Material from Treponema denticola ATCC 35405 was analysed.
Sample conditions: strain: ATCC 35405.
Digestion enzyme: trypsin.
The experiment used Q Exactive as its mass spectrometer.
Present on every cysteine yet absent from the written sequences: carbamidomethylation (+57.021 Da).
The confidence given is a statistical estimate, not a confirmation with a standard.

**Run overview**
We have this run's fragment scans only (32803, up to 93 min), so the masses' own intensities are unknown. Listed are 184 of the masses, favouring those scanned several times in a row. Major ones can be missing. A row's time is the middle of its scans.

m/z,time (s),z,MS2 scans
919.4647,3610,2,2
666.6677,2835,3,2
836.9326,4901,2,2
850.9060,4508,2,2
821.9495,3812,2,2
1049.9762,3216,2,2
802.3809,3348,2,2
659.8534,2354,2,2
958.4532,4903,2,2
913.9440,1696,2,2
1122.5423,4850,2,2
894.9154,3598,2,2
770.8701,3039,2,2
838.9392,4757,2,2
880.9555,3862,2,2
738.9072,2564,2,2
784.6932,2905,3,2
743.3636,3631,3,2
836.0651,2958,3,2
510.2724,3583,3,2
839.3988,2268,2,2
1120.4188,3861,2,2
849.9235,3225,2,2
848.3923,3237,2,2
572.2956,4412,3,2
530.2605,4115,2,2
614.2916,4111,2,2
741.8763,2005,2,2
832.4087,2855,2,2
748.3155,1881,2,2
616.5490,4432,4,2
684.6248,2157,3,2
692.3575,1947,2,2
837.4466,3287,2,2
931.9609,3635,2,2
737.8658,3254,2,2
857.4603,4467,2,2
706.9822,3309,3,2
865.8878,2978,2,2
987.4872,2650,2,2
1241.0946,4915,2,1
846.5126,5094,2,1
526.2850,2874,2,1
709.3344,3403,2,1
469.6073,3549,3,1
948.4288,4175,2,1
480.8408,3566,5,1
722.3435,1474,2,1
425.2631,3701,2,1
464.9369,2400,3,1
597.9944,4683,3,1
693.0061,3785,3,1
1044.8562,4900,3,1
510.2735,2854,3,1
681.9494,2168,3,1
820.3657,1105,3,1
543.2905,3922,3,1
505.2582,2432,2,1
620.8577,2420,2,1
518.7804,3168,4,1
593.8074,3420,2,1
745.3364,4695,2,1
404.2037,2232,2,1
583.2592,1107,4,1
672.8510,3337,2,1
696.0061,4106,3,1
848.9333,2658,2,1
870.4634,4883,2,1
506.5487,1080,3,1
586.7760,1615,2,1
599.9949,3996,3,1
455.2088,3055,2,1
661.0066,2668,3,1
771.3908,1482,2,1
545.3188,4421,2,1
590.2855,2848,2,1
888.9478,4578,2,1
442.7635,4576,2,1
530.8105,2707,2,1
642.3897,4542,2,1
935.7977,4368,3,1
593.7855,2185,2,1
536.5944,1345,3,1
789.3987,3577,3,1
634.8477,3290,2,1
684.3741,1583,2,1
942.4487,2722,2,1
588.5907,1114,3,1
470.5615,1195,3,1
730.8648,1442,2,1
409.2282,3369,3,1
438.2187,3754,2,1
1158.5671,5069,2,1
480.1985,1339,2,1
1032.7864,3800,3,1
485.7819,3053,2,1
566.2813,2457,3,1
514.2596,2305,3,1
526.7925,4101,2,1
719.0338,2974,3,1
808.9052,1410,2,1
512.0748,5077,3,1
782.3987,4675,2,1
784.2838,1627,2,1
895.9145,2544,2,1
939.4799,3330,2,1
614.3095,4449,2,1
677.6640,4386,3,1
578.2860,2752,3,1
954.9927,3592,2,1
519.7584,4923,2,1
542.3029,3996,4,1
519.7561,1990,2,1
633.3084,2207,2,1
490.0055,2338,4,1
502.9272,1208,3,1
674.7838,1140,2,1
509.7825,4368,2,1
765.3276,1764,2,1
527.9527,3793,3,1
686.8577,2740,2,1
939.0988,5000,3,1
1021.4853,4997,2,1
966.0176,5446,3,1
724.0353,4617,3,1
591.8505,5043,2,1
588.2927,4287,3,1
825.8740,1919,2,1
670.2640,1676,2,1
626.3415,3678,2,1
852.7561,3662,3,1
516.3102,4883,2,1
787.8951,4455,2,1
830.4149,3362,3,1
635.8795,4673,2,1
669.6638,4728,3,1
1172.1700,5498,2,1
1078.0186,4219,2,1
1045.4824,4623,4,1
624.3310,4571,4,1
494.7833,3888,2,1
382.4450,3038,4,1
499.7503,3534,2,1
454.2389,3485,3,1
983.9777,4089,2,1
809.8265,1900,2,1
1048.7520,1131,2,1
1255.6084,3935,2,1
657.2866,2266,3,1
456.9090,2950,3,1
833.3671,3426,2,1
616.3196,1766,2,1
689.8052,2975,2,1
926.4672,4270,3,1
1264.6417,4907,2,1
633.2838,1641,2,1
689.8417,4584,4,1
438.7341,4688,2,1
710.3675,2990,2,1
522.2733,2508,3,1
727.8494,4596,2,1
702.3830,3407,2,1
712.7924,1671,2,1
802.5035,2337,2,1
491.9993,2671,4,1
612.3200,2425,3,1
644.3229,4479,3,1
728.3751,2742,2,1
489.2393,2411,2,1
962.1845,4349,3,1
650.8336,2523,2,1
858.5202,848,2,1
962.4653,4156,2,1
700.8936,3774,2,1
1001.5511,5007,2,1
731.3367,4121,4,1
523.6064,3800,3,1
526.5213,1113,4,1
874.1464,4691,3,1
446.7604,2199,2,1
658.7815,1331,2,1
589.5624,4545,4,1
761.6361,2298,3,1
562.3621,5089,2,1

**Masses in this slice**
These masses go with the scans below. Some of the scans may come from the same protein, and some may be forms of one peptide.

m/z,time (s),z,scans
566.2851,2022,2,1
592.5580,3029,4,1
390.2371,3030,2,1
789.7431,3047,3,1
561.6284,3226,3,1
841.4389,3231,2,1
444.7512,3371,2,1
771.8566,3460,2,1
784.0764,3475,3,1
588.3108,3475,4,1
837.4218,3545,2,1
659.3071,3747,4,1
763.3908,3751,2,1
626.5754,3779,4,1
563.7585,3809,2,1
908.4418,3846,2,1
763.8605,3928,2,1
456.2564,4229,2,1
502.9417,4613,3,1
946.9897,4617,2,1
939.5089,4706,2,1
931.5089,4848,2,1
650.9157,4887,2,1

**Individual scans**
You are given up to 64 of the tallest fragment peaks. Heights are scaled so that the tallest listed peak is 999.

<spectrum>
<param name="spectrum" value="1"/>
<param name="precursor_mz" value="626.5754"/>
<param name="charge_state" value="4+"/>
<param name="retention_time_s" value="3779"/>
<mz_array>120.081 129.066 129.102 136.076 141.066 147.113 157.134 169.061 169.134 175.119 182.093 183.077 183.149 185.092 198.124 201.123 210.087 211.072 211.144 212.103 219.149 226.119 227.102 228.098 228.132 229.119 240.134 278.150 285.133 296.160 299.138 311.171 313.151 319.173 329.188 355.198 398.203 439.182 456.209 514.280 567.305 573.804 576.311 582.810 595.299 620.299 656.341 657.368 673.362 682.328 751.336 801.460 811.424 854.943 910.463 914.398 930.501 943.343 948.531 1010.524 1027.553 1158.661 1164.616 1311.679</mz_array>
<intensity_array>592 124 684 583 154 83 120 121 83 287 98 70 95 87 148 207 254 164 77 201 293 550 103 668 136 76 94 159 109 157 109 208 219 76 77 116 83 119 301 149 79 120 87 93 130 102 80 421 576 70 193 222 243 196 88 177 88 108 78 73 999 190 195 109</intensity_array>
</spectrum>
Explained peaks: none made
ID: no reliable match

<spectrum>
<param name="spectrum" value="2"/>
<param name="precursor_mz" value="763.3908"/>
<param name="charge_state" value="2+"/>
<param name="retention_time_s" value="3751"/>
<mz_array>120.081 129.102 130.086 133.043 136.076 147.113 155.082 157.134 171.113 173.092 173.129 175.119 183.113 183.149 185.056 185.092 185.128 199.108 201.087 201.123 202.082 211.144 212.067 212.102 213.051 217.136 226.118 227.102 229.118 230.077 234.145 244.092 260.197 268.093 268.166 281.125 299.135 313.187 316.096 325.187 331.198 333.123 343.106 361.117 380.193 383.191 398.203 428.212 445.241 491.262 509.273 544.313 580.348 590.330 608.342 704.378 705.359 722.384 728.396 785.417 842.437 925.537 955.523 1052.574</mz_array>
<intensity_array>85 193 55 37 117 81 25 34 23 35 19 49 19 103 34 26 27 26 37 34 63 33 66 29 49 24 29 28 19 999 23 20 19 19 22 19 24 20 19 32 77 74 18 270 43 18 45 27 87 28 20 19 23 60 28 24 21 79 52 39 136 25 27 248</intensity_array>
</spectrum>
Explained peaks: y1 +K = 147.113, y2 +S = 234.145, y3 +P = 331.198, y4 +N = 445.241, y5 +V = 544.313, y7 +PS = 728.396, y8 +G = 785.417, y9 +G = 842.437, y10 +I = 955.523, y11 +P = 1052.574, b2 +DN = 230.077, b3 +M = 361.117, y1-H2O = 129.102, y1-NH3 = 130.086, y3-H2O = 313.187, y4-NH3 = 428.212, b2-H2O = 212.067, b2-NH3 = 213.051, b3-H2O = 343.106, a2 = 202.082, a3 = 333.123, int(GP) = 155.082, int(IG) = 171.113, int(IP-CO) = 183.149, int(PS) = 185.092, int(IP) = 211.144, int(NP) = 212.102, int(PIG) = 268.166, int(NPS-H2O) = 281.125, int(NPS) = 299.135, int(PIGG) = 325.187, int(PSVN) = 398.203, int(PIGGPS) = 509.273
ID: DNMIPIGGPSVNPSK (0.99)
From: V-type ATP synthase beta chain (atpB, Q73M29)

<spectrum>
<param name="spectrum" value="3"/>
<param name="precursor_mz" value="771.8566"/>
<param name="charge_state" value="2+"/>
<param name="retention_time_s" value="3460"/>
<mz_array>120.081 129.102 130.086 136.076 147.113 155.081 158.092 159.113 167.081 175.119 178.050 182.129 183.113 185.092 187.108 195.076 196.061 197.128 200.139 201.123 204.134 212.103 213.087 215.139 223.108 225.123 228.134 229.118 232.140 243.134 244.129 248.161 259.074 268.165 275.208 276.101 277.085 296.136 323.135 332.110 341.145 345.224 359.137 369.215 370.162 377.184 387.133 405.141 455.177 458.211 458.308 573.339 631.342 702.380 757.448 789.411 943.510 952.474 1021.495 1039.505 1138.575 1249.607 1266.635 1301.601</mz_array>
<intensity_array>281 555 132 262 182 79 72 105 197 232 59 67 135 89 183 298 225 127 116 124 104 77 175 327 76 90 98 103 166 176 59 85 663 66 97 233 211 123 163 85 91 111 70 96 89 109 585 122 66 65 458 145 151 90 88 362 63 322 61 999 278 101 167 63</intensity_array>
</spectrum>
Explained peaks: y1 +R = 175.119, y2 +G = 232.140, y3 +L = 345.224, y4 +L = 458.308, y5 +D = 573.339, y6 +E = 702.380, y7 +S = 789.411, y8 +Y = 952.474, y9 +S = 1039.505, y10 +V = 1138.575, y11 +Q = 1266.635, b2 +EM(ox) = 277.085, b3 +Q = 405.141, y1-NH3 = 158.092, y9-H2O = 1021.495, y11-NH3 = 1249.607, b2-CH4SO = 213.087, b2-H2O = 259.074, b3-CH4SO = 341.145, b3-H2O = 387.133, int(VS-CO) = 159.113, int(VS) = 187.108, int(QV-CO) = 200.139, int(DL-CO) = 201.123, int(QV) = 228.134, int(DL) = 229.118, int(M(ox)Q) = 276.101, int(SED) = 332.110, imm. Y = 136.076
ID: EM(ox)QVSYSEDLLGR (0.99)
From: V-type ATP synthase beta chain (atpB, Q73M29)

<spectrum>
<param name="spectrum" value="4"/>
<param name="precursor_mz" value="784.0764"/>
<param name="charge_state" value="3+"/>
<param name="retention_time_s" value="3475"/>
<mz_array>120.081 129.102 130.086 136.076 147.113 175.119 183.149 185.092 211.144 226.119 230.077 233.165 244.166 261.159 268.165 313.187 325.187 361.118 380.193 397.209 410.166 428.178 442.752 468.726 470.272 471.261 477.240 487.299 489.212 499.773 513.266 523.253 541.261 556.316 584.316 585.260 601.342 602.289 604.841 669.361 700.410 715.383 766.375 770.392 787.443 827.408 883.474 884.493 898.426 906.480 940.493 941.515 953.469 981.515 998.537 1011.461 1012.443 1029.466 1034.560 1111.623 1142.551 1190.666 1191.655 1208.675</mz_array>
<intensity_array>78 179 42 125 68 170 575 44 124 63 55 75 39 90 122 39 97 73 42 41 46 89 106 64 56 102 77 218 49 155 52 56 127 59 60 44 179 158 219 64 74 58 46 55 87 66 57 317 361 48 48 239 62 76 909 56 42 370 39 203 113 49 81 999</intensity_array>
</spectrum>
Explained peaks: y1 +R = 175.119, y4 +PSK = 487.299, y5 +N = 601.342, y6 +V = 700.410, y7 +S = 787.443, y8 +P = 884.493, y8++ = 442.752, y9 +G = 941.515, y9++ = 471.261, y10 +G = 998.537, y10++ = 499.773, y11 +I = 1111.623, y11++ = 556.316, y12 +P = 1208.675, y12++ = 604.841, b5 = 428.178, b6 +L = 541.261, b7 +K = 669.361, b9 +DN = 898.426, b10 +M = 1029.466, b11 +I = 1142.551, y4-NH3 = 470.272, y5-NH3 = 584.316, y10-NH3 = 981.515, y12-H2O = 1190.666, y12-NH3 = 1191.655, b5-H2O = 410.166, b6-H2O = 523.253, b8-H2O = 766.375, b10-H2O = 1011.461, b10-NH3 = 1012.443, a6 = 513.266, int(IP-CO) = 183.149, int(PS) = 185.092, int(IP) = 211.144, int(GPA) = 226.119, int(DN) = 230.077, int(PIG) = 268.165, int(PSK) = 313.187, int(PIGG) = 325.187, int(DNM) = 361.118, int(KDNM) = 489.212
ID: DSGPALKDNMIPIGGPSVNPSKR (0.99)
From: V-type ATP synthase beta chain (atpB, Q73M29)

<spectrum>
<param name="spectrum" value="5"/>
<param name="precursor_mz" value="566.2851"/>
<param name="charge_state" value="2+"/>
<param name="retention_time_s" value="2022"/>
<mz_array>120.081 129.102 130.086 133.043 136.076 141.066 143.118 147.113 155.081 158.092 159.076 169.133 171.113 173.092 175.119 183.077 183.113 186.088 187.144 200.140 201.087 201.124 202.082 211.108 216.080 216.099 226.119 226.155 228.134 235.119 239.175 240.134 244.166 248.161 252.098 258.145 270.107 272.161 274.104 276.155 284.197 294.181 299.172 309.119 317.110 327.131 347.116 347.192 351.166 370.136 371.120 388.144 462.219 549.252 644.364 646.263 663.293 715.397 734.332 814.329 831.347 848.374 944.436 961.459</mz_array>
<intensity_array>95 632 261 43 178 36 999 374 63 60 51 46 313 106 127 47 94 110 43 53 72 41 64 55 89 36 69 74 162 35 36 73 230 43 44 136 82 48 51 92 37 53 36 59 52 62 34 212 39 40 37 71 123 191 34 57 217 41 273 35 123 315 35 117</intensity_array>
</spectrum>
Explained peaks: y1 +K = 147.113, y2 +E = 276.155, y3 +A = 347.192, y4 +D = 462.219, y5 +S = 549.252, y6 +N = 663.293, y7 +A = 734.332, y8 +N = 848.374, y9 +L = 961.459, b2 +GI = 171.113, b3 +L = 284.197, y1-H2O = 129.102, y1-NH3 = 130.086, y2-H2O = 258.145, y6-NH3 = 646.263, y8-NH3 = 831.347, y9-NH3 = 944.436, a2 = 143.118, int(NA-CO) = 158.092, int(AE-CO) = 173.092, int(AE-H2O) = 183.077, int(NA) = 186.088, int(LN-CO) = 200.140, int(AE) = 201.087, int(NS) = 202.082, int(LN) = 228.134, int(SDA) = 274.104, int(LNA) = 299.172, int(NSD) = 317.110, int(ANSD) = 388.144
ID: GILNANSDAEK (0.99)
From: TPR domain protein (TDE_1220, Q73ND5)

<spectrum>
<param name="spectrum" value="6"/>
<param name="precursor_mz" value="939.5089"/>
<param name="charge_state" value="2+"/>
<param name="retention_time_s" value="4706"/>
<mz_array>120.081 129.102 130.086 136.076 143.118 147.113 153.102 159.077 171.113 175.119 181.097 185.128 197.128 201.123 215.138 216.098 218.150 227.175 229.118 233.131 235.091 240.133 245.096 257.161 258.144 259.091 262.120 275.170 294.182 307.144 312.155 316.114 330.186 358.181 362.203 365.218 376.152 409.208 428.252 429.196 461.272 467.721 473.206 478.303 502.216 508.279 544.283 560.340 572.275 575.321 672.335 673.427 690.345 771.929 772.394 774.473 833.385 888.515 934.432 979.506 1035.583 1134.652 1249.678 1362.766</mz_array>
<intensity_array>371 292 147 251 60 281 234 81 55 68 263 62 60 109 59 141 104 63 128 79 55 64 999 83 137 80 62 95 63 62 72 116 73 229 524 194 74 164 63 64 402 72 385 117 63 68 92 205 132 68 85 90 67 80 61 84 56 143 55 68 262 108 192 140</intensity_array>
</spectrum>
Explained peaks: y1 +K = 147.113, y2 +Q = 275.170, y3 +S = 362.203, y4 +V = 461.272, y5 +V = 560.340, y6 +L = 673.427, y7 +T = 774.473, y8 +N = 888.515, y9 +F = 1035.583, y10 +V = 1134.652, y11 +D = 1249.678, y12 +I = 1362.766, b2 +TG = 159.077, y1-H2O = 129.102, y1-NH3 = 130.086, y2-H2O = 257.161, y2-NH3 = 258.144, int(IPM(ox)) = 358.181, int(M(ox)ID) = 376.152, int(NTLV) = 428.252, int(PM(ox)ID) = 473.206, int(PM(ox)IDV) = 572.275, imm. F = 120.081
ID: TGIPM(ox)IDVFNTLVVSQK (0.99)
From: V-type ATP synthase beta chain (atpB, Q73M29)

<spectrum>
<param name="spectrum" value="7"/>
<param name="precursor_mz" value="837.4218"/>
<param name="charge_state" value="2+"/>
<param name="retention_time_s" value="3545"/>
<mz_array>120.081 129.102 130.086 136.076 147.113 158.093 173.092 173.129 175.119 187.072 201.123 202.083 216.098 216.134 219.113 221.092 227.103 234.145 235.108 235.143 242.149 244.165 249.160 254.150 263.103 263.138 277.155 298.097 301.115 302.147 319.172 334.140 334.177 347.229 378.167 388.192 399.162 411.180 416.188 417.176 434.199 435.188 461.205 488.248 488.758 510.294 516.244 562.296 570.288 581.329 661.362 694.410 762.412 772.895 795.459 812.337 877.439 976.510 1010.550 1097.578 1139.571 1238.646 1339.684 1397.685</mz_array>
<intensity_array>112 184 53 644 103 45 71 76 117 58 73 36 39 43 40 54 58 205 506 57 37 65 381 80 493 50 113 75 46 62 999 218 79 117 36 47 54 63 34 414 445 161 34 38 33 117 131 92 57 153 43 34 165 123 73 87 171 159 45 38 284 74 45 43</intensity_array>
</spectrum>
Explained peaks: y1 +K = 147.113, y2 +S = 234.145, y3 +L = 347.229, y4 +Y = 510.294, y5 +A = 581.329, y6 +I = 694.410, y7 +T = 795.459, y9 +SQ = 1010.550, y10 +S = 1097.578, y13 +GEN = 1397.685, b2 +LY = 277.155, b3 +G = 334.177, y1-H2O = 129.102, y1-NH3 = 130.086, y2-H2O = 216.134, a2 = 249.160, int(GEN) = 301.115, int(NSSQ) = 417.176, imm. Y = 136.076
ID: LYGENSSQTIAYLSK (0.99)
From: TPR domain protein (TDE_1220, Q73ND5)
Probable second peptide in the scan: DFATVYVDTVKDSGR/2 at m/z 836.91, with y1 = 175.119, b2 = 263.103, y3 = 319.172, b3 = 334.140, y4 = 434.199, b4 = 435.188, y5 = 562.296, y6 = 661.362, y7 = 762.412, y8 = 877.439, y9 = 976.510, y10 = 1139.571, y12 = 1339.684

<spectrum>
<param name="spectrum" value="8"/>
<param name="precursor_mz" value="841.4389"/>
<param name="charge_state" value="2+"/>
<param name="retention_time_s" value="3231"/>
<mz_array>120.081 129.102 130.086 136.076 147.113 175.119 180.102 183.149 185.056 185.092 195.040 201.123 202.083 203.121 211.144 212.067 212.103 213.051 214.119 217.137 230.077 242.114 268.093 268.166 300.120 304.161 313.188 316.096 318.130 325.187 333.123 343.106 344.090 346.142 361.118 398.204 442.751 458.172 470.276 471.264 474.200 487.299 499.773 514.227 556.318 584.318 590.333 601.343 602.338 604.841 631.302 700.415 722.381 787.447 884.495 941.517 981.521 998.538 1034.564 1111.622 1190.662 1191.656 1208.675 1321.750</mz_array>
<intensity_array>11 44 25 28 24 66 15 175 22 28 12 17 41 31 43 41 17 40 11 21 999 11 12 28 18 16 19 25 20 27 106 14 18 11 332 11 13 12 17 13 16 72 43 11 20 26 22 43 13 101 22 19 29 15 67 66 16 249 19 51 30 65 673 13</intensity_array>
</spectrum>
Relative to scan 2, the neutral mass is about 156.10 Da heavier. Recurring here: that scan's b2 and b3. Moved by the same mass: that scan's y3 to 487.299 (y4 here), y4 to 601.343 (y5 here), y5 to 700.415 (y6 here), y7 to 884.495 (y8 here), y8 to 941.517 (y9 here).
Explained peaks: y1 +R = 175.119, y4 +PSK = 487.299, y5 +N = 601.343, y6 +V = 700.415, y7 +S = 787.447, y8 +P = 884.495, y8++ = 442.751, y9 +G = 941.517, y9++ = 471.264, y10 +G = 998.538, y10++ = 499.773, y11 +I = 1111.622, y11++ = 556.318, y12 +P = 1208.675, y12++ = 604.841, y13 +I = 1321.750, b2 +DN = 230.077, b3 +M = 361.118, b4 +I = 474.200, y4-NH3 = 470.276, y5-NH3 = 584.318, y10-NH3 = 981.521, y12-H2O = 1190.662, y12-NH3 = 1191.656, b2-H2O = 212.067, b2-NH3 = 213.051, b3-H2O = 343.106, b3-NH3 = 344.090, a2 = 202.083, a3 = 333.123, int(IP-CO) = 183.149, int(PS) = 185.092, int(IP) = 211.144, int(NP) = 212.103, int(VN) = 214.119, int(GPS) = 242.114, int(PIG) = 268.166, int(PSK) = 313.188, int(PIGG) = 325.187, int(PSVN) = 398.204
ID: DNMIPIGGPSVNPSKR (0.99)
From: V-type ATP synthase beta chain (atpB, Q73M29)

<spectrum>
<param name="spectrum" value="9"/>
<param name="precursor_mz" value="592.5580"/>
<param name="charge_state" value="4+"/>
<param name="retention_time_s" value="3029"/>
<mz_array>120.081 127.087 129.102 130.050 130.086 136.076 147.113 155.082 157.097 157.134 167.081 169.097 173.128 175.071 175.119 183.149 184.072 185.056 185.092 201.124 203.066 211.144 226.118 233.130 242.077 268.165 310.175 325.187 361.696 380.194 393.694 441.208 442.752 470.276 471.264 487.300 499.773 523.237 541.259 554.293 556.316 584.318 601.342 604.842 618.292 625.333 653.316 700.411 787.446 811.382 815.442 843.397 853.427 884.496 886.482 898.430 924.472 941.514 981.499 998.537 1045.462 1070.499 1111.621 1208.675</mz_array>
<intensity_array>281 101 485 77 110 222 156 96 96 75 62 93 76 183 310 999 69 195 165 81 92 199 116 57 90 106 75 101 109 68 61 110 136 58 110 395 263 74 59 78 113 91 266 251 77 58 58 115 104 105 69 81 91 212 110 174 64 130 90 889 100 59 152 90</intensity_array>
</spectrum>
Explained peaks: y1 +R = 175.119, y4 +PSK = 487.300, y5 +N = 601.342, y6 +V = 700.411, y7 +S = 787.446, y8 +P = 884.496, y8++ = 442.752, y9 +G = 941.514, y9++ = 471.264, y10 +G = 998.537, y10++ = 499.773, y11 +I = 1111.621, y11++ = 556.316, y12 +P = 1208.675, y12++ = 604.842, b2 +DS = 203.066, b6 = 541.259, b9 +KDN = 898.430, b10 +M(ox) = 1045.462, b10++ = 523.237, y4-NH3 = 470.276, y5-NH3 = 584.318, b2-H2O = 185.056, b3-H2O = 242.077, b9-NH3++ = 441.208, a2 = 175.071, int(GP-CO) = 127.087, int(GP) = 155.082, int(PS-CO) = 157.097, int(PS-H2O) = 167.081, int(PA) = 169.097, int(IP-CO) = 183.149, int(PS) = 185.092, int(IP) = 211.144, int(GPA) = 226.118, int(PIG) = 268.165, int(PIGG) = 325.187
ID: DSGPALKDNM(ox)IPIGGPSVNPSKR picked at isotope +1 (0.99)
From: V-type ATP synthase beta chain (atpB, Q73M29)

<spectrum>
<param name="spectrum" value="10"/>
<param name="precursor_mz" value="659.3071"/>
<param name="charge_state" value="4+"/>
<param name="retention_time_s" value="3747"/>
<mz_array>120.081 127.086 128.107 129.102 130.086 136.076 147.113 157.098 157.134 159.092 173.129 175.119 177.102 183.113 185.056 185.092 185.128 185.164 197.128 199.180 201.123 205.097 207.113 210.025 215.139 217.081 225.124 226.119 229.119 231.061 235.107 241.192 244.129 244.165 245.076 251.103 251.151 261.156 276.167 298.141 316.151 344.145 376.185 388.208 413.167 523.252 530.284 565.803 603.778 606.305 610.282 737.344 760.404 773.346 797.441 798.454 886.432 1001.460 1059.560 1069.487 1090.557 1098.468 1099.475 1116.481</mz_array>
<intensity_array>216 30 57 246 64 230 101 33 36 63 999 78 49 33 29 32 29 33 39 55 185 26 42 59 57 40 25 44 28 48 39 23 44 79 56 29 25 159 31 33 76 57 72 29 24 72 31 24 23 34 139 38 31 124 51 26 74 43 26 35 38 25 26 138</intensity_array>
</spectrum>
Explained peaks: none made
ID: none found

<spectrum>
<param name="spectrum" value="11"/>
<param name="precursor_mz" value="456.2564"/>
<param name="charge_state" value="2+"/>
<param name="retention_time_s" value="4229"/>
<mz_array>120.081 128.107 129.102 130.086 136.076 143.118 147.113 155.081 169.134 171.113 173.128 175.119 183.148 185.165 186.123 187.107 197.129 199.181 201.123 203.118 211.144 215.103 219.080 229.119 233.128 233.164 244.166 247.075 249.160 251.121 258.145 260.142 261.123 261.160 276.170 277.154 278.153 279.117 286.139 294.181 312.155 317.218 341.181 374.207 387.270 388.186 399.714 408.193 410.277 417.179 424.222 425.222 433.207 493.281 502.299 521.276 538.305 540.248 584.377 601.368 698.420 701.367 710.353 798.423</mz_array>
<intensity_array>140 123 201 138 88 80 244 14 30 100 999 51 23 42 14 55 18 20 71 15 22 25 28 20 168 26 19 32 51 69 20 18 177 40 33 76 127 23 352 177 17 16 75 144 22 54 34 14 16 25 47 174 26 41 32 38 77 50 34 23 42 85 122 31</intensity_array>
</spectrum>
Explained peaks: y1 +K = 147.113, y2 +M = 278.153, y3 +F = 425.222, y4 +L = 538.305, y5 +Y = 701.367, y6 +P = 798.423, y6++ = 399.714, b2 +IP = 211.144, b3 +Y = 374.207, y1-H2O = 129.102, y1-NH3 = 130.086, y2-H2O = 260.142, y2-NH3 = 261.123, y3-NH3 = 408.193, y4-NH3 = 521.276, a2 = 183.148, int(YLF) = 424.222, imm. F = 120.081, imm. Y = 136.076
ID: IPYLFMK (0.99)
From: TPR domain protein (TDE_1220, Q73ND5)

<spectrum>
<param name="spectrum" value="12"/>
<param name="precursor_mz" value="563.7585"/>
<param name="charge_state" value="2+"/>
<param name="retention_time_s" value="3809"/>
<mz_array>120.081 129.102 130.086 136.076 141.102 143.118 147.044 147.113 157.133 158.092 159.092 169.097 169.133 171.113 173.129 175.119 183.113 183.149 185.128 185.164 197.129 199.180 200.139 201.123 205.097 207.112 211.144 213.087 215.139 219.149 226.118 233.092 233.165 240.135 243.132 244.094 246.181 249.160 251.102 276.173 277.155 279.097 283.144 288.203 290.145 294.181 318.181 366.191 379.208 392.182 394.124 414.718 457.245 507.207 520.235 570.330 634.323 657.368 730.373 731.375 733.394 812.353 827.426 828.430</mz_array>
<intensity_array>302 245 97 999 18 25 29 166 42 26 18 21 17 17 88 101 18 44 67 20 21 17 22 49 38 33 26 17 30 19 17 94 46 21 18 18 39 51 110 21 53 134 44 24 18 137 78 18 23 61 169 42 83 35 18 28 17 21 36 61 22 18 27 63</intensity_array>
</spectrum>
Explained peaks: y1 +K = 147.113, y2 +F = 294.181, y3 +Y = 457.245, y4 +L = 570.330, y5 +Y = 733.394, b2 +YD = 279.097, b3 +D = 394.124, y1-H2O = 129.102, y1-NH3 = 130.086, y2-H2O = 276.173, y2-NH3 = 277.155, a2 = 251.102, int(DYL) = 392.182, int(DDYL) = 507.207, imm. F = 120.081, imm. Y = 136.076
ID: YDDYLYFK (0.99)
From: V-type ATP synthase beta chain (atpB, Q73M29)

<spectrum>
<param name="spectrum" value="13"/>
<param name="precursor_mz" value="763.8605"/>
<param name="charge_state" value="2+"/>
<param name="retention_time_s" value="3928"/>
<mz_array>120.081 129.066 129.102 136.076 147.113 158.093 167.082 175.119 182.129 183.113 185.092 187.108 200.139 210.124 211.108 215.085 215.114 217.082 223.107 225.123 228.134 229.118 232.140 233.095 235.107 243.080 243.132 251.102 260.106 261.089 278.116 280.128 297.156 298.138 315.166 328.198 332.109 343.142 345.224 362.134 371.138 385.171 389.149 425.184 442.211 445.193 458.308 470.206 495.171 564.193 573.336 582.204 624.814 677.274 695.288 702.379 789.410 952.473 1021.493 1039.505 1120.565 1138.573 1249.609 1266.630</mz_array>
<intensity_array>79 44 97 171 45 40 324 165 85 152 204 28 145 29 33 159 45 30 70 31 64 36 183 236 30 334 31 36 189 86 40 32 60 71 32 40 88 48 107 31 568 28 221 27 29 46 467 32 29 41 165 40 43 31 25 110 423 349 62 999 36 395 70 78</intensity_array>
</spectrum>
Against scan 3, the neutral mass is about 15.99 Da lighter. Shared peaks include scan 3's y4, y5, y6, y7, y8, y9, y10 and y11. Moved by the same mass: scan 3's b2 to 261.089, b3 to 389.149.
Explained peaks: y1 +R = 175.119, y2 +G = 232.140, y3 +L = 345.224, y4 +L = 458.308, y5 +D = 573.336, y6 +E = 702.379, y7 +S = 789.410, y8 +Y = 952.473, y9 +S = 1039.505, y10 +V = 1138.573, y11 +Q = 1266.630, b2 +EM = 261.089, b3 +Q = 389.149, y1-NH3 = 158.093, y2-NH3 = 215.114, y3-NH3 = 328.198, y9-H2O = 1021.493, y10-H2O = 1120.565, y11-NH3 = 1249.609, y11-H2O++ = 624.814, b2-H2O = 243.080, b3-H2O = 371.138, b4-H2O = 470.206, a2 = 233.095, int(VS) = 187.108, int(QV-CO) = 200.139, int(SE) = 217.082, int(SY-CO) = 223.107, int(QV) = 228.134, int(DL) = 229.118, int(SY) = 251.102, int(MQ) = 260.106, int(QVS-H2O) = 297.156, int(QVS) = 315.166, int(SED) = 332.109, int(SEDL) = 445.193, int(YSED) = 495.171, imm. Y = 136.076
ID: EMQVSYSEDLLGR (0.99)
From: V-type ATP synthase beta chain (atpB, Q73M29)

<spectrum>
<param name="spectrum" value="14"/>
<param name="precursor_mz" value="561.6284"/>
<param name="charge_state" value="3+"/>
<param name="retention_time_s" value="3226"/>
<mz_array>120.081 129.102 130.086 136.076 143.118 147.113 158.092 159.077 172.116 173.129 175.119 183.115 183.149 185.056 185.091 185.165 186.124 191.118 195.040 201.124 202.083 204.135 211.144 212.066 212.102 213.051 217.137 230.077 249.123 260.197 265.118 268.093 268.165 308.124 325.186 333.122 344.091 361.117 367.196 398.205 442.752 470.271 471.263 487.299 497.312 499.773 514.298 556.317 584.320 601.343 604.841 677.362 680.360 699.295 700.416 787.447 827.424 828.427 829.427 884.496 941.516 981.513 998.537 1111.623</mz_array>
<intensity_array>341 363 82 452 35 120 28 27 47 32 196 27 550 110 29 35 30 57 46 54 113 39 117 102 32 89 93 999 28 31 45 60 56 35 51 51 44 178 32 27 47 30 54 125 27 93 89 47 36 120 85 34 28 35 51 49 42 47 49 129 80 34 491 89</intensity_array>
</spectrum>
Explained peaks: y1 +R = 175.119, y4 +PSK = 487.299, y5 +N = 601.343, y6 +V = 700.416, y7 +S = 787.447, y8 +P = 884.496, y8++ = 442.752, y9 +G = 941.516, y9++ = 471.263, y10 +G = 998.537, y10++ = 499.773, y11 +I = 1111.623, y11++ = 556.317, y12++ +P = 604.841, b2 +DN = 230.077, b3 +M = 361.117, y1-NH3 = 158.092, y4-NH3 = 470.271, y5-NH3 = 584.320, y10-NH3 = 981.513, b2-H2O = 212.066, b2-NH3 = 213.051, b3-NH3 = 344.091, a2 = 202.083, a3 = 333.122, int(IP-CO) = 183.149, int(PS) = 185.091, int(IP) = 211.144, int(NP) = 212.102, int(PIG) = 268.165, int(PIGG) = 325.186, int(PSVN) = 398.205
ID: DNMIPIGGPSVNPSKR picked at isotope +1 (0.99)
From: V-type ATP synthase beta chain (atpB, Q73M29)

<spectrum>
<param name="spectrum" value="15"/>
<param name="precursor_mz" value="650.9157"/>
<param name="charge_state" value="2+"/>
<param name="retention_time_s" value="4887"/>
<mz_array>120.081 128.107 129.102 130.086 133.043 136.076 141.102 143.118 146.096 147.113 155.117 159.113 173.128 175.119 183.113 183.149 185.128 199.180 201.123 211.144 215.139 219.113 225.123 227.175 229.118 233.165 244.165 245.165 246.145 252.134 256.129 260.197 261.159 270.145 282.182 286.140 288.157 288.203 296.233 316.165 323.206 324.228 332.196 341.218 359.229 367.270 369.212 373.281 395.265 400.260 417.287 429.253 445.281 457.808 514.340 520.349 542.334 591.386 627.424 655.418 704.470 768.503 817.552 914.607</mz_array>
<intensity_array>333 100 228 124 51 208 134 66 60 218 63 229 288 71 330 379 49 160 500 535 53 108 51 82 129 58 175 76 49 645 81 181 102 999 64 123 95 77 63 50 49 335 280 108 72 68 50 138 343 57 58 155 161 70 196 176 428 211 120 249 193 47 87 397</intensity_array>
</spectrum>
Explained peaks: y1 +K = 147.113, y2 +L = 260.197, y3 +L = 373.281, y4 +F = 520.349, y5 +A = 591.386, y6 +I = 704.470, y7 +L = 817.552, y8 +P = 914.607, y8++ = 457.808, b2 +IS = 201.123, b3 +S = 288.157, y1-H2O = 129.102, y1-NH3 = 130.086, b2-H2O = 183.113, b3-H2O = 270.145, b4-H2O = 369.212, a2 = 173.128, int(PL-CO) = 183.149, int(IA) = 185.128, int(LI-CO) = 199.180, int(PL) = 211.144, int(AF) = 219.113, int(LI) = 227.175, int(FL-CO) = 233.165, int(FL) = 261.159, int(PLI) = 324.228, int(IAF) = 332.196, int(PLIA) = 395.265, int(LIAF) = 445.281, int(PLIAF) = 542.334, int(PLIAFL) = 655.418, imm. F = 120.081
ID: ISSVPLIAFLLK (0.99)
From: CDP-alcohol phosphatidyltransferase family protein (TDE_2669, Q73JA6)

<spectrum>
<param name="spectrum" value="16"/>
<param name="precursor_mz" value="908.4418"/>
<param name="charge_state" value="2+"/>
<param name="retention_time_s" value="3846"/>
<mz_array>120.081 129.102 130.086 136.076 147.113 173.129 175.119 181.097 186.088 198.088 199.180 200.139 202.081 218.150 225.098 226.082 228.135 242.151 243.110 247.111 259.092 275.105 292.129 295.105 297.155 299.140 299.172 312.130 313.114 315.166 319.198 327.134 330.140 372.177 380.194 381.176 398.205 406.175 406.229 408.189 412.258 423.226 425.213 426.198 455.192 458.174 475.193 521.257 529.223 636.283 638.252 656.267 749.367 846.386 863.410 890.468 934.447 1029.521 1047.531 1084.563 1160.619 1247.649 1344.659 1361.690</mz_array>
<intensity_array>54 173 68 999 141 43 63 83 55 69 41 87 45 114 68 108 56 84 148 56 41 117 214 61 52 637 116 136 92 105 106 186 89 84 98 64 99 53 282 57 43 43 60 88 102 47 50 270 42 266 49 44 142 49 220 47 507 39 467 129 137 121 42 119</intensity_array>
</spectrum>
Explained peaks: y1 +K = 147.113, y2 +A = 218.150, y3 +T = 319.198, y4 +S = 406.229, y5 +D = 521.257, y6 +D = 636.283, y7 +I = 749.367, y8 +N = 863.410, y9 +A = 934.447, y10 +I = 1047.531, y11 +I = 1160.619, y12 +S = 1247.649, y13 +N = 1361.690, b2 +YY = 327.134, b3 +Q = 455.192, b5 +NS = 656.267, y1-H2O = 129.102, y1-NH3 = 130.086, y2-H2O = 200.139, y8-NH3 = 846.386, y10-H2O = 1029.521, y13-NH3 = 1344.659, b5-H2O = 638.252, a2 = 299.140, int(AN) = 186.088, int(NS) = 202.081, int(NI) = 228.135, int(QN) = 243.110, int(YQ) = 292.129, int(NSI-H2O) = 297.155, int(IAN) = 299.172, int(QNS-H2O) = 312.130, int(NSI) = 315.166, int(QNS) = 330.140, int(YQN) = 406.175, int(IIAN) = 412.258, imm. Y = 136.076
ID: YYQNSIIANIDDSTAK (0.99)
From: TPR domain protein (TDE_1220, Q73ND5)

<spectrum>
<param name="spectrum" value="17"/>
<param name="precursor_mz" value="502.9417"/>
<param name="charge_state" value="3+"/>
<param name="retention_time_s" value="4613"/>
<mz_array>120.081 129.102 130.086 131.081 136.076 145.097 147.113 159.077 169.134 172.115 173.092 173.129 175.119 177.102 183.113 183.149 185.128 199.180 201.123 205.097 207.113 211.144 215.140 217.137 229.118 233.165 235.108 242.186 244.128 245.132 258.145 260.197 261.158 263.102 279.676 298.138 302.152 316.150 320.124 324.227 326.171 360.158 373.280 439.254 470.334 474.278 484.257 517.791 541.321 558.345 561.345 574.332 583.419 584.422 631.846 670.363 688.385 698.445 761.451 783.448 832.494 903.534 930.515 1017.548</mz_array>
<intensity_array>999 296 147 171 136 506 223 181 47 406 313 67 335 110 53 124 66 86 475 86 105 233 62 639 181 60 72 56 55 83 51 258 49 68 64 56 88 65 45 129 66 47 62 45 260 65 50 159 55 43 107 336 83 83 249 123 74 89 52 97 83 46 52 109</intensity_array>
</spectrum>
Explained peaks: y1 +R = 175.119, y4 +NLR = 558.345, y4++ = 279.676, y7++ +FLE = 474.278, y8++ +S = 517.791, y9++ +I = 574.332, y10++ +D = 631.846, y11++ +I = 688.385, b2 +MI = 245.132, b3 +D = 360.158, y4-NH3 = 541.321, y5-NH3 = 670.363, y6-NH3 = 783.448, y7-NH3 = 930.515, y8-NH3 = 1017.548, a2 = 217.137, int(DIS-H2O) = 298.138, int(DIS) = 316.150, imm. F = 120.081
ID: MIDISFLENLRR (0.99)
From: 2-hydroxyacyl-CoA dehydratase (TDE_0388, Q73QQ5)

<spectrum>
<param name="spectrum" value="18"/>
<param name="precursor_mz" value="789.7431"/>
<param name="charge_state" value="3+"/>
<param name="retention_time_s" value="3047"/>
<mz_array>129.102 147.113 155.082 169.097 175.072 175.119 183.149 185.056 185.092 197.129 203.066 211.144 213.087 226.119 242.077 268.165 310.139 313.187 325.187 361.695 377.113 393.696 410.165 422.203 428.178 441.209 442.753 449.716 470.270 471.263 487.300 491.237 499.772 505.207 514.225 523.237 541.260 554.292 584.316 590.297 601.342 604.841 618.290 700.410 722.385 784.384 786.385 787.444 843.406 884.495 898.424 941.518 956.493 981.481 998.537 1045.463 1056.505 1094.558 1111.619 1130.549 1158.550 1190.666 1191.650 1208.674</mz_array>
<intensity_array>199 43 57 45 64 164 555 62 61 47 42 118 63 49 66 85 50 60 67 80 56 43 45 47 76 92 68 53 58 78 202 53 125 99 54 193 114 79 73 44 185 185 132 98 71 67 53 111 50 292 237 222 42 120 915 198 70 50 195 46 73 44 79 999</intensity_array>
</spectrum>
Explained peaks: y1 +R = 175.119, y4 +PSK = 487.300, y5 +N = 601.342, y6 +V = 700.410, y7 +S = 787.444, y8 +P = 884.495, y8++ = 442.753, y9 +G = 941.518, y9++ = 471.263, y10 +G = 998.537, y10++ = 499.772, y11 +I = 1111.619, y12 +P = 1208.674, y12++ = 604.841, b2 +DS = 203.066, b5 +GPA = 428.178, b6 +L = 541.260, b8 +KD = 784.384, b9 +N = 898.424, b9++ = 449.716, b10 +M(ox) = 1045.463, b10++ = 523.237, b11 +I = 1158.550, y4-NH3 = 470.270, y5-NH3 = 584.316, y12-H2O = 1190.666, y12-NH3 = 1191.650, b2-H2O = 185.056, b3-H2O = 242.077, b5-H2O = 410.165, b9-NH3++ = 441.209, b10-H2O++ = 514.225, a2 = 175.072, a11 = 1130.549, int(GP) = 155.082, int(PA) = 169.097, int(IP-CO) = 183.149, int(PS) = 185.092, int(IP) = 211.144, int(GPA) = 226.119, int(PIG) = 268.165, int(PSK) = 313.187, int(PIGG) = 325.187, int(DNM(ox)) = 377.113, int(KDNM(ox)) = 505.207
ID: DSGPALKDNM(ox)IPIGGPSVNPSKR picked at isotope +1 (0.99)
From: V-type ATP synthase beta chain (atpB, Q73M29)

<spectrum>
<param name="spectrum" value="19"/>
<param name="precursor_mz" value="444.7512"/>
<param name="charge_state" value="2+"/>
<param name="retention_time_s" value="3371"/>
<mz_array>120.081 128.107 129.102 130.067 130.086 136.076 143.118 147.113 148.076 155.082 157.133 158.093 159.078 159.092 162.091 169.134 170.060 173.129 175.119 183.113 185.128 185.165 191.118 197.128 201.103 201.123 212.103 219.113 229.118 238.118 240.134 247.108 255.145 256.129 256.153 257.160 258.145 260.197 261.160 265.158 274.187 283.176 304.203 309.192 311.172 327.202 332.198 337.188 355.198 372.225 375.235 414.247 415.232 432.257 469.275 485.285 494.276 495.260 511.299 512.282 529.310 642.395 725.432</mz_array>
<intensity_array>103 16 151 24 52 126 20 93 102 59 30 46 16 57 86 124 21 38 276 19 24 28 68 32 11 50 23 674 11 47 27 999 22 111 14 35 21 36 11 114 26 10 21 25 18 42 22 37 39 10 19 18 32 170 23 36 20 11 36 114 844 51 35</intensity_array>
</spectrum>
Explained peaks: none made
ID: unassigned

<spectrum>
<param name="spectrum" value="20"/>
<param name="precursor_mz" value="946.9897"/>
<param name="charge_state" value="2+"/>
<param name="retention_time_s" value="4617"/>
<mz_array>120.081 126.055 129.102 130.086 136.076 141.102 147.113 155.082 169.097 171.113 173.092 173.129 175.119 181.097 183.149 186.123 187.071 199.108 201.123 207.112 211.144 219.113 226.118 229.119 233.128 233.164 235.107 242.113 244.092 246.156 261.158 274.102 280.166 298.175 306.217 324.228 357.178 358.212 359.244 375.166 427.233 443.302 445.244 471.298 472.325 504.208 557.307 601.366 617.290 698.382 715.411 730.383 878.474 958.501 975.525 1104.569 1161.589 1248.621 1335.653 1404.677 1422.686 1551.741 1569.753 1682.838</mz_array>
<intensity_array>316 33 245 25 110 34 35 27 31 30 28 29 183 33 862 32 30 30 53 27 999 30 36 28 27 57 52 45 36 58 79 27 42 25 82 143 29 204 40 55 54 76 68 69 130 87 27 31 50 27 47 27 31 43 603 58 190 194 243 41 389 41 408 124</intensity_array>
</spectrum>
Explained peaks: y1 +R = 175.119, y2 +A = 246.156, y3 +L = 359.244, y4 +L = 472.325, y5 +E = 601.366, y6 +N = 715.411, y7 +Y = 878.474, y8 +P = 975.525, y9 +E = 1104.569, y10 +G = 1161.589, y11 +S = 1248.621, y12 +S = 1335.653, y13 +S = 1422.686, y14 +F = 1569.753, y15 +I = 1682.838, b2 +LP = 211.144, b3 +I = 324.228, b4 +F = 471.298, y6-NH3 = 698.382, y8-NH3 = 958.501, y13-H2O = 1404.677, y14-H2O = 1551.741, b3-H2O = 306.217, a2 = 183.149, a4 = 443.302, int(GE) = 187.071, int(FS-CO) = 207.112, int(IF-CO) = 233.164, int(FS) = 235.107, int(NE) = 244.092, int(IF) = 261.158, int(SGE) = 274.102, int(NEL) = 357.178, int(PIF) = 358.212, int(PYN) = 375.166, int(PIFS) = 445.244, int(EPYN) = 504.208, int(PYNEL) = 617.290, imm. F = 120.081, imm. Y = 136.076
ID: LPIFSSSGEPYNELLAR (0.99)
From: V-type ATP synthase beta chain (atpB, Q73M29)

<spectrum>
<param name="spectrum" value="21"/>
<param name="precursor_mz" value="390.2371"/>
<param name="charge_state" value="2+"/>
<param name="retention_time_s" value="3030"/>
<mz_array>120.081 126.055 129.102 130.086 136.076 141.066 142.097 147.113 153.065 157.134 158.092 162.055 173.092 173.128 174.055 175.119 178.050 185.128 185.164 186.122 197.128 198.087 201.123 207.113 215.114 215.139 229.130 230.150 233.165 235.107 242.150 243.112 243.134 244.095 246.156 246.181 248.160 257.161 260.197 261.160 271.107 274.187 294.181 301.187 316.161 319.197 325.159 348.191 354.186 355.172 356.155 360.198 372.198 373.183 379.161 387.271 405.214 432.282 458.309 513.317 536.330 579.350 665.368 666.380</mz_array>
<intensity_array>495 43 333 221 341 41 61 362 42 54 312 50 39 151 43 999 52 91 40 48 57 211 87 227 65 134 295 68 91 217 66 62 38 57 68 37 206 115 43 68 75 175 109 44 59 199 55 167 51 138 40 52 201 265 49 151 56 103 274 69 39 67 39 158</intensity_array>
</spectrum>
Explained peaks: y1 +K = 147.113, y2 +T = 248.160, y3 +A = 319.197, y4 +L = 432.282, y5 +F = 579.350, y6 +S = 666.380, b2 +IS = 201.123, b3 +F = 348.191, y1-H2O = 129.102, y1-NH3 = 130.086, y2-H2O = 230.150, y3-H2O = 301.187, a2 = 173.128, imm. F = 120.081
ID: ISFLATK (0.99)
From: TPR domain protein (TDE_1220, Q73ND5)

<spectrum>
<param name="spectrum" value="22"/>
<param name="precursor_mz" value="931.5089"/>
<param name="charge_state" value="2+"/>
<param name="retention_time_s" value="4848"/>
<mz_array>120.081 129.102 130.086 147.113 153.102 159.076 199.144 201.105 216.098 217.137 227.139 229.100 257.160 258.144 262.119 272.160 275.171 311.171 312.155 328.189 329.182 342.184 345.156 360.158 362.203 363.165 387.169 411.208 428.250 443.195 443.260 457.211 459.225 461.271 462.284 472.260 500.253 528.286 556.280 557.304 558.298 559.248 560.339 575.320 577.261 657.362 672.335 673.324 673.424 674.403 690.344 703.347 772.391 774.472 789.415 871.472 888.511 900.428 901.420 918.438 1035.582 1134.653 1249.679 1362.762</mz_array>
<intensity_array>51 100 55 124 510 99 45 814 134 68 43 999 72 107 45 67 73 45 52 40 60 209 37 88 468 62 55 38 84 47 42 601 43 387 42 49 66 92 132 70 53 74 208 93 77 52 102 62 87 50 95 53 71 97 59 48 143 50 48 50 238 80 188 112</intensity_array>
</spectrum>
Relative to scan 6, this peptide measures about 16.00 Da lighter. The peaks in common include that scan's y5, y6, y7, y8, y9, y10, y11 and y12.
Explained peaks: y1 +K = 147.113, y2 +Q = 275.171, y3 +S = 362.203, y4 +V = 461.271, y5 +V = 560.339, y6 +L = 673.424, y7 +T = 774.472, y8 +N = 888.511, y9 +F = 1035.582, y10 +V = 1134.653, y11 +D = 1249.679, y12 +I = 1362.762, b2 +TG = 159.076, b3 +I = 272.160, b5 +PM = 500.253, y1-H2O = 129.102, y1-NH3 = 130.086, y2-H2O = 257.160, y2-NH3 = 258.144, y4-H2O = 443.260, a5 = 472.260, int(NTL-H2O) = 311.171, int(IDV) = 328.189, int(NTL) = 329.182, int(IPM) = 342.184, int(FNT-H2O) = 345.156, int(MID) = 360.158, int(FNT) = 363.165, int(NTLV) = 428.250, int(PMID) = 457.211, int(MIDV) = 459.225, int(PMIDV) = 556.280, int(PMIDVF) = 703.347, imm. F = 120.081
ID: TGIPMIDVFNTLVVSQK (0.99)
From: V-type ATP synthase beta chain (atpB, Q73M29)

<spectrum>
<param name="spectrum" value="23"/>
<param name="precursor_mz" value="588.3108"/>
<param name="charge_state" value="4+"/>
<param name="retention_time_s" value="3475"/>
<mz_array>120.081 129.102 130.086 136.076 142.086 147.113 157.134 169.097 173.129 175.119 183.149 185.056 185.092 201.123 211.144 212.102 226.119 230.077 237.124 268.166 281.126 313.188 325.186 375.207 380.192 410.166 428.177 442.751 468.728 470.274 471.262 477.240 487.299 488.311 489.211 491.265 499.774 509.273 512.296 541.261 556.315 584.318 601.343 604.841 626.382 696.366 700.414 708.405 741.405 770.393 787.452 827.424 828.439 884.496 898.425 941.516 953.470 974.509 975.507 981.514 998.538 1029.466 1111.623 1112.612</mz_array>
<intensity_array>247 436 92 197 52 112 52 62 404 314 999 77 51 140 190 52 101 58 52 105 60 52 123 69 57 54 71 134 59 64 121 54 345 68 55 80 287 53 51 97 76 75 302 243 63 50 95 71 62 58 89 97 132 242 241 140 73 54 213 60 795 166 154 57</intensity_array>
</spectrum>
The same neutral mass as scan 4, in a different charge state and at about the same time. Recurring here: that scan's y8++, y9, y9++, y10, y10++, y11, y11++ and y12++.
Explained peaks: y1 +R = 175.119, y4 +PSK = 487.299, y5 +N = 601.343, y6 +V = 700.414, y8 +PS = 884.496, y8++ = 442.751, y9 +G = 941.516, y9++ = 471.262, y10 +G = 998.538, y10++ = 499.774, y11 +I = 1111.623, y11++ = 556.315, y12++ +P = 604.841, b5 = 428.177, b6 +L = 541.261, b9 +KDN = 898.425, b10 +M = 1029.466, y4-NH3 = 470.274, y5-NH3 = 584.318, y10-NH3 = 981.514, b2-H2O = 185.056, b5-H2O = 410.166, int(PA) = 169.097, int(IP-CO) = 183.149, int(PS) = 185.092, int(IP) = 211.144, int(NP) = 212.102, int(GPA) = 226.119, int(DN) = 230.077, int(PIG) = 268.166, int(PSK) = 313.188, int(PIGG) = 325.186, int(KDNM) = 489.211, int(PIGGPS) = 509.273
ID: DSGPALKDNMIPIGGPSVNPSKR (0.99)
From: V-type ATP synthase beta chain (atpB, Q73M29)

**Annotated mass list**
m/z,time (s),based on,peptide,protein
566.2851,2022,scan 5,GILNANSDAEK,TPR domain protein (Q73ND5)
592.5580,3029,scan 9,DSGPALKDNM(ox)IPIGGPSVNPSKR picked at isotope +1,atpB
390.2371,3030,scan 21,ISFLATK,TPR domain protein (Q73ND5)
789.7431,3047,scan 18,DSGPALKDNM(ox)IPIGGPSVNPSKR picked at isotope +1,atpB
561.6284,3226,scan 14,DNMIPIGGPSVNPSKR picked at isotope +1,atpB
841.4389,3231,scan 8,DNMIPIGGPSVNPSKR,atpB
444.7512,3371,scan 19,not assigned,-
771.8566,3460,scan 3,EM(ox)QVSYSEDLLGR,atpB
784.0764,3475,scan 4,DSGPALKDNMIPIGGPSVNPSKR,atpB
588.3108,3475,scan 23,DSGPALKDNMIPIGGPSVNPSKR,atpB
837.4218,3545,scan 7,LYGENSSQTIAYLSK,TPR domain protein (Q73ND5)
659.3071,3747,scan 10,not assigned,-
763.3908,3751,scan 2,DNMIPIGGPSVNPSK,atpB
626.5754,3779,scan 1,not assigned,-
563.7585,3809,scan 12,YDDYLYFK,atpB
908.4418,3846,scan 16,YYQNSIIANIDDSTAK,TPR domain protein (Q73ND5)
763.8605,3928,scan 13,EMQVSYSEDLLGR,atpB
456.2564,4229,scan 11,IPYLFMK,TPR domain protein (Q73ND5)
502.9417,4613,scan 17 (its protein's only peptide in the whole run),MIDISFLENLRR,2-hydroxyacyl-CoA dehydratase (Q73QQ5) (rests on one peptide)
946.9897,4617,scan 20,LPIFSSSGEPYNELLAR,atpB
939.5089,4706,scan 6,TGIPM(ox)IDVFNTLVVSQK,atpB
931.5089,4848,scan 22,TGIPMIDVFNTLVVSQK,atpB
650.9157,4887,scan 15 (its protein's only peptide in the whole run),ISSVPLIAFLLK,CDP-alcohol phosphatidyltransferase family protein (Q73JA6) (rests on one peptide)

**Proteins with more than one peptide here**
- Scans 2, 3, 4, 6, 8, 9, 12, 13, 14, 18, 20, 22 and 23: 7 peptides of V-type ATP synthase beta chain (atpB, Q73M29). These scans cover residues 73-85, 95-117, 126-159 and 178-185 of its 431 residues.
- Scans 5, 7, 11, 16 and 21: 5 peptides of TPR domain protein (TDE_1220, Q73ND5). These scans cover residues 200-206, 384-394, 440-455, 557-563 and 755-769 of its 810 residues.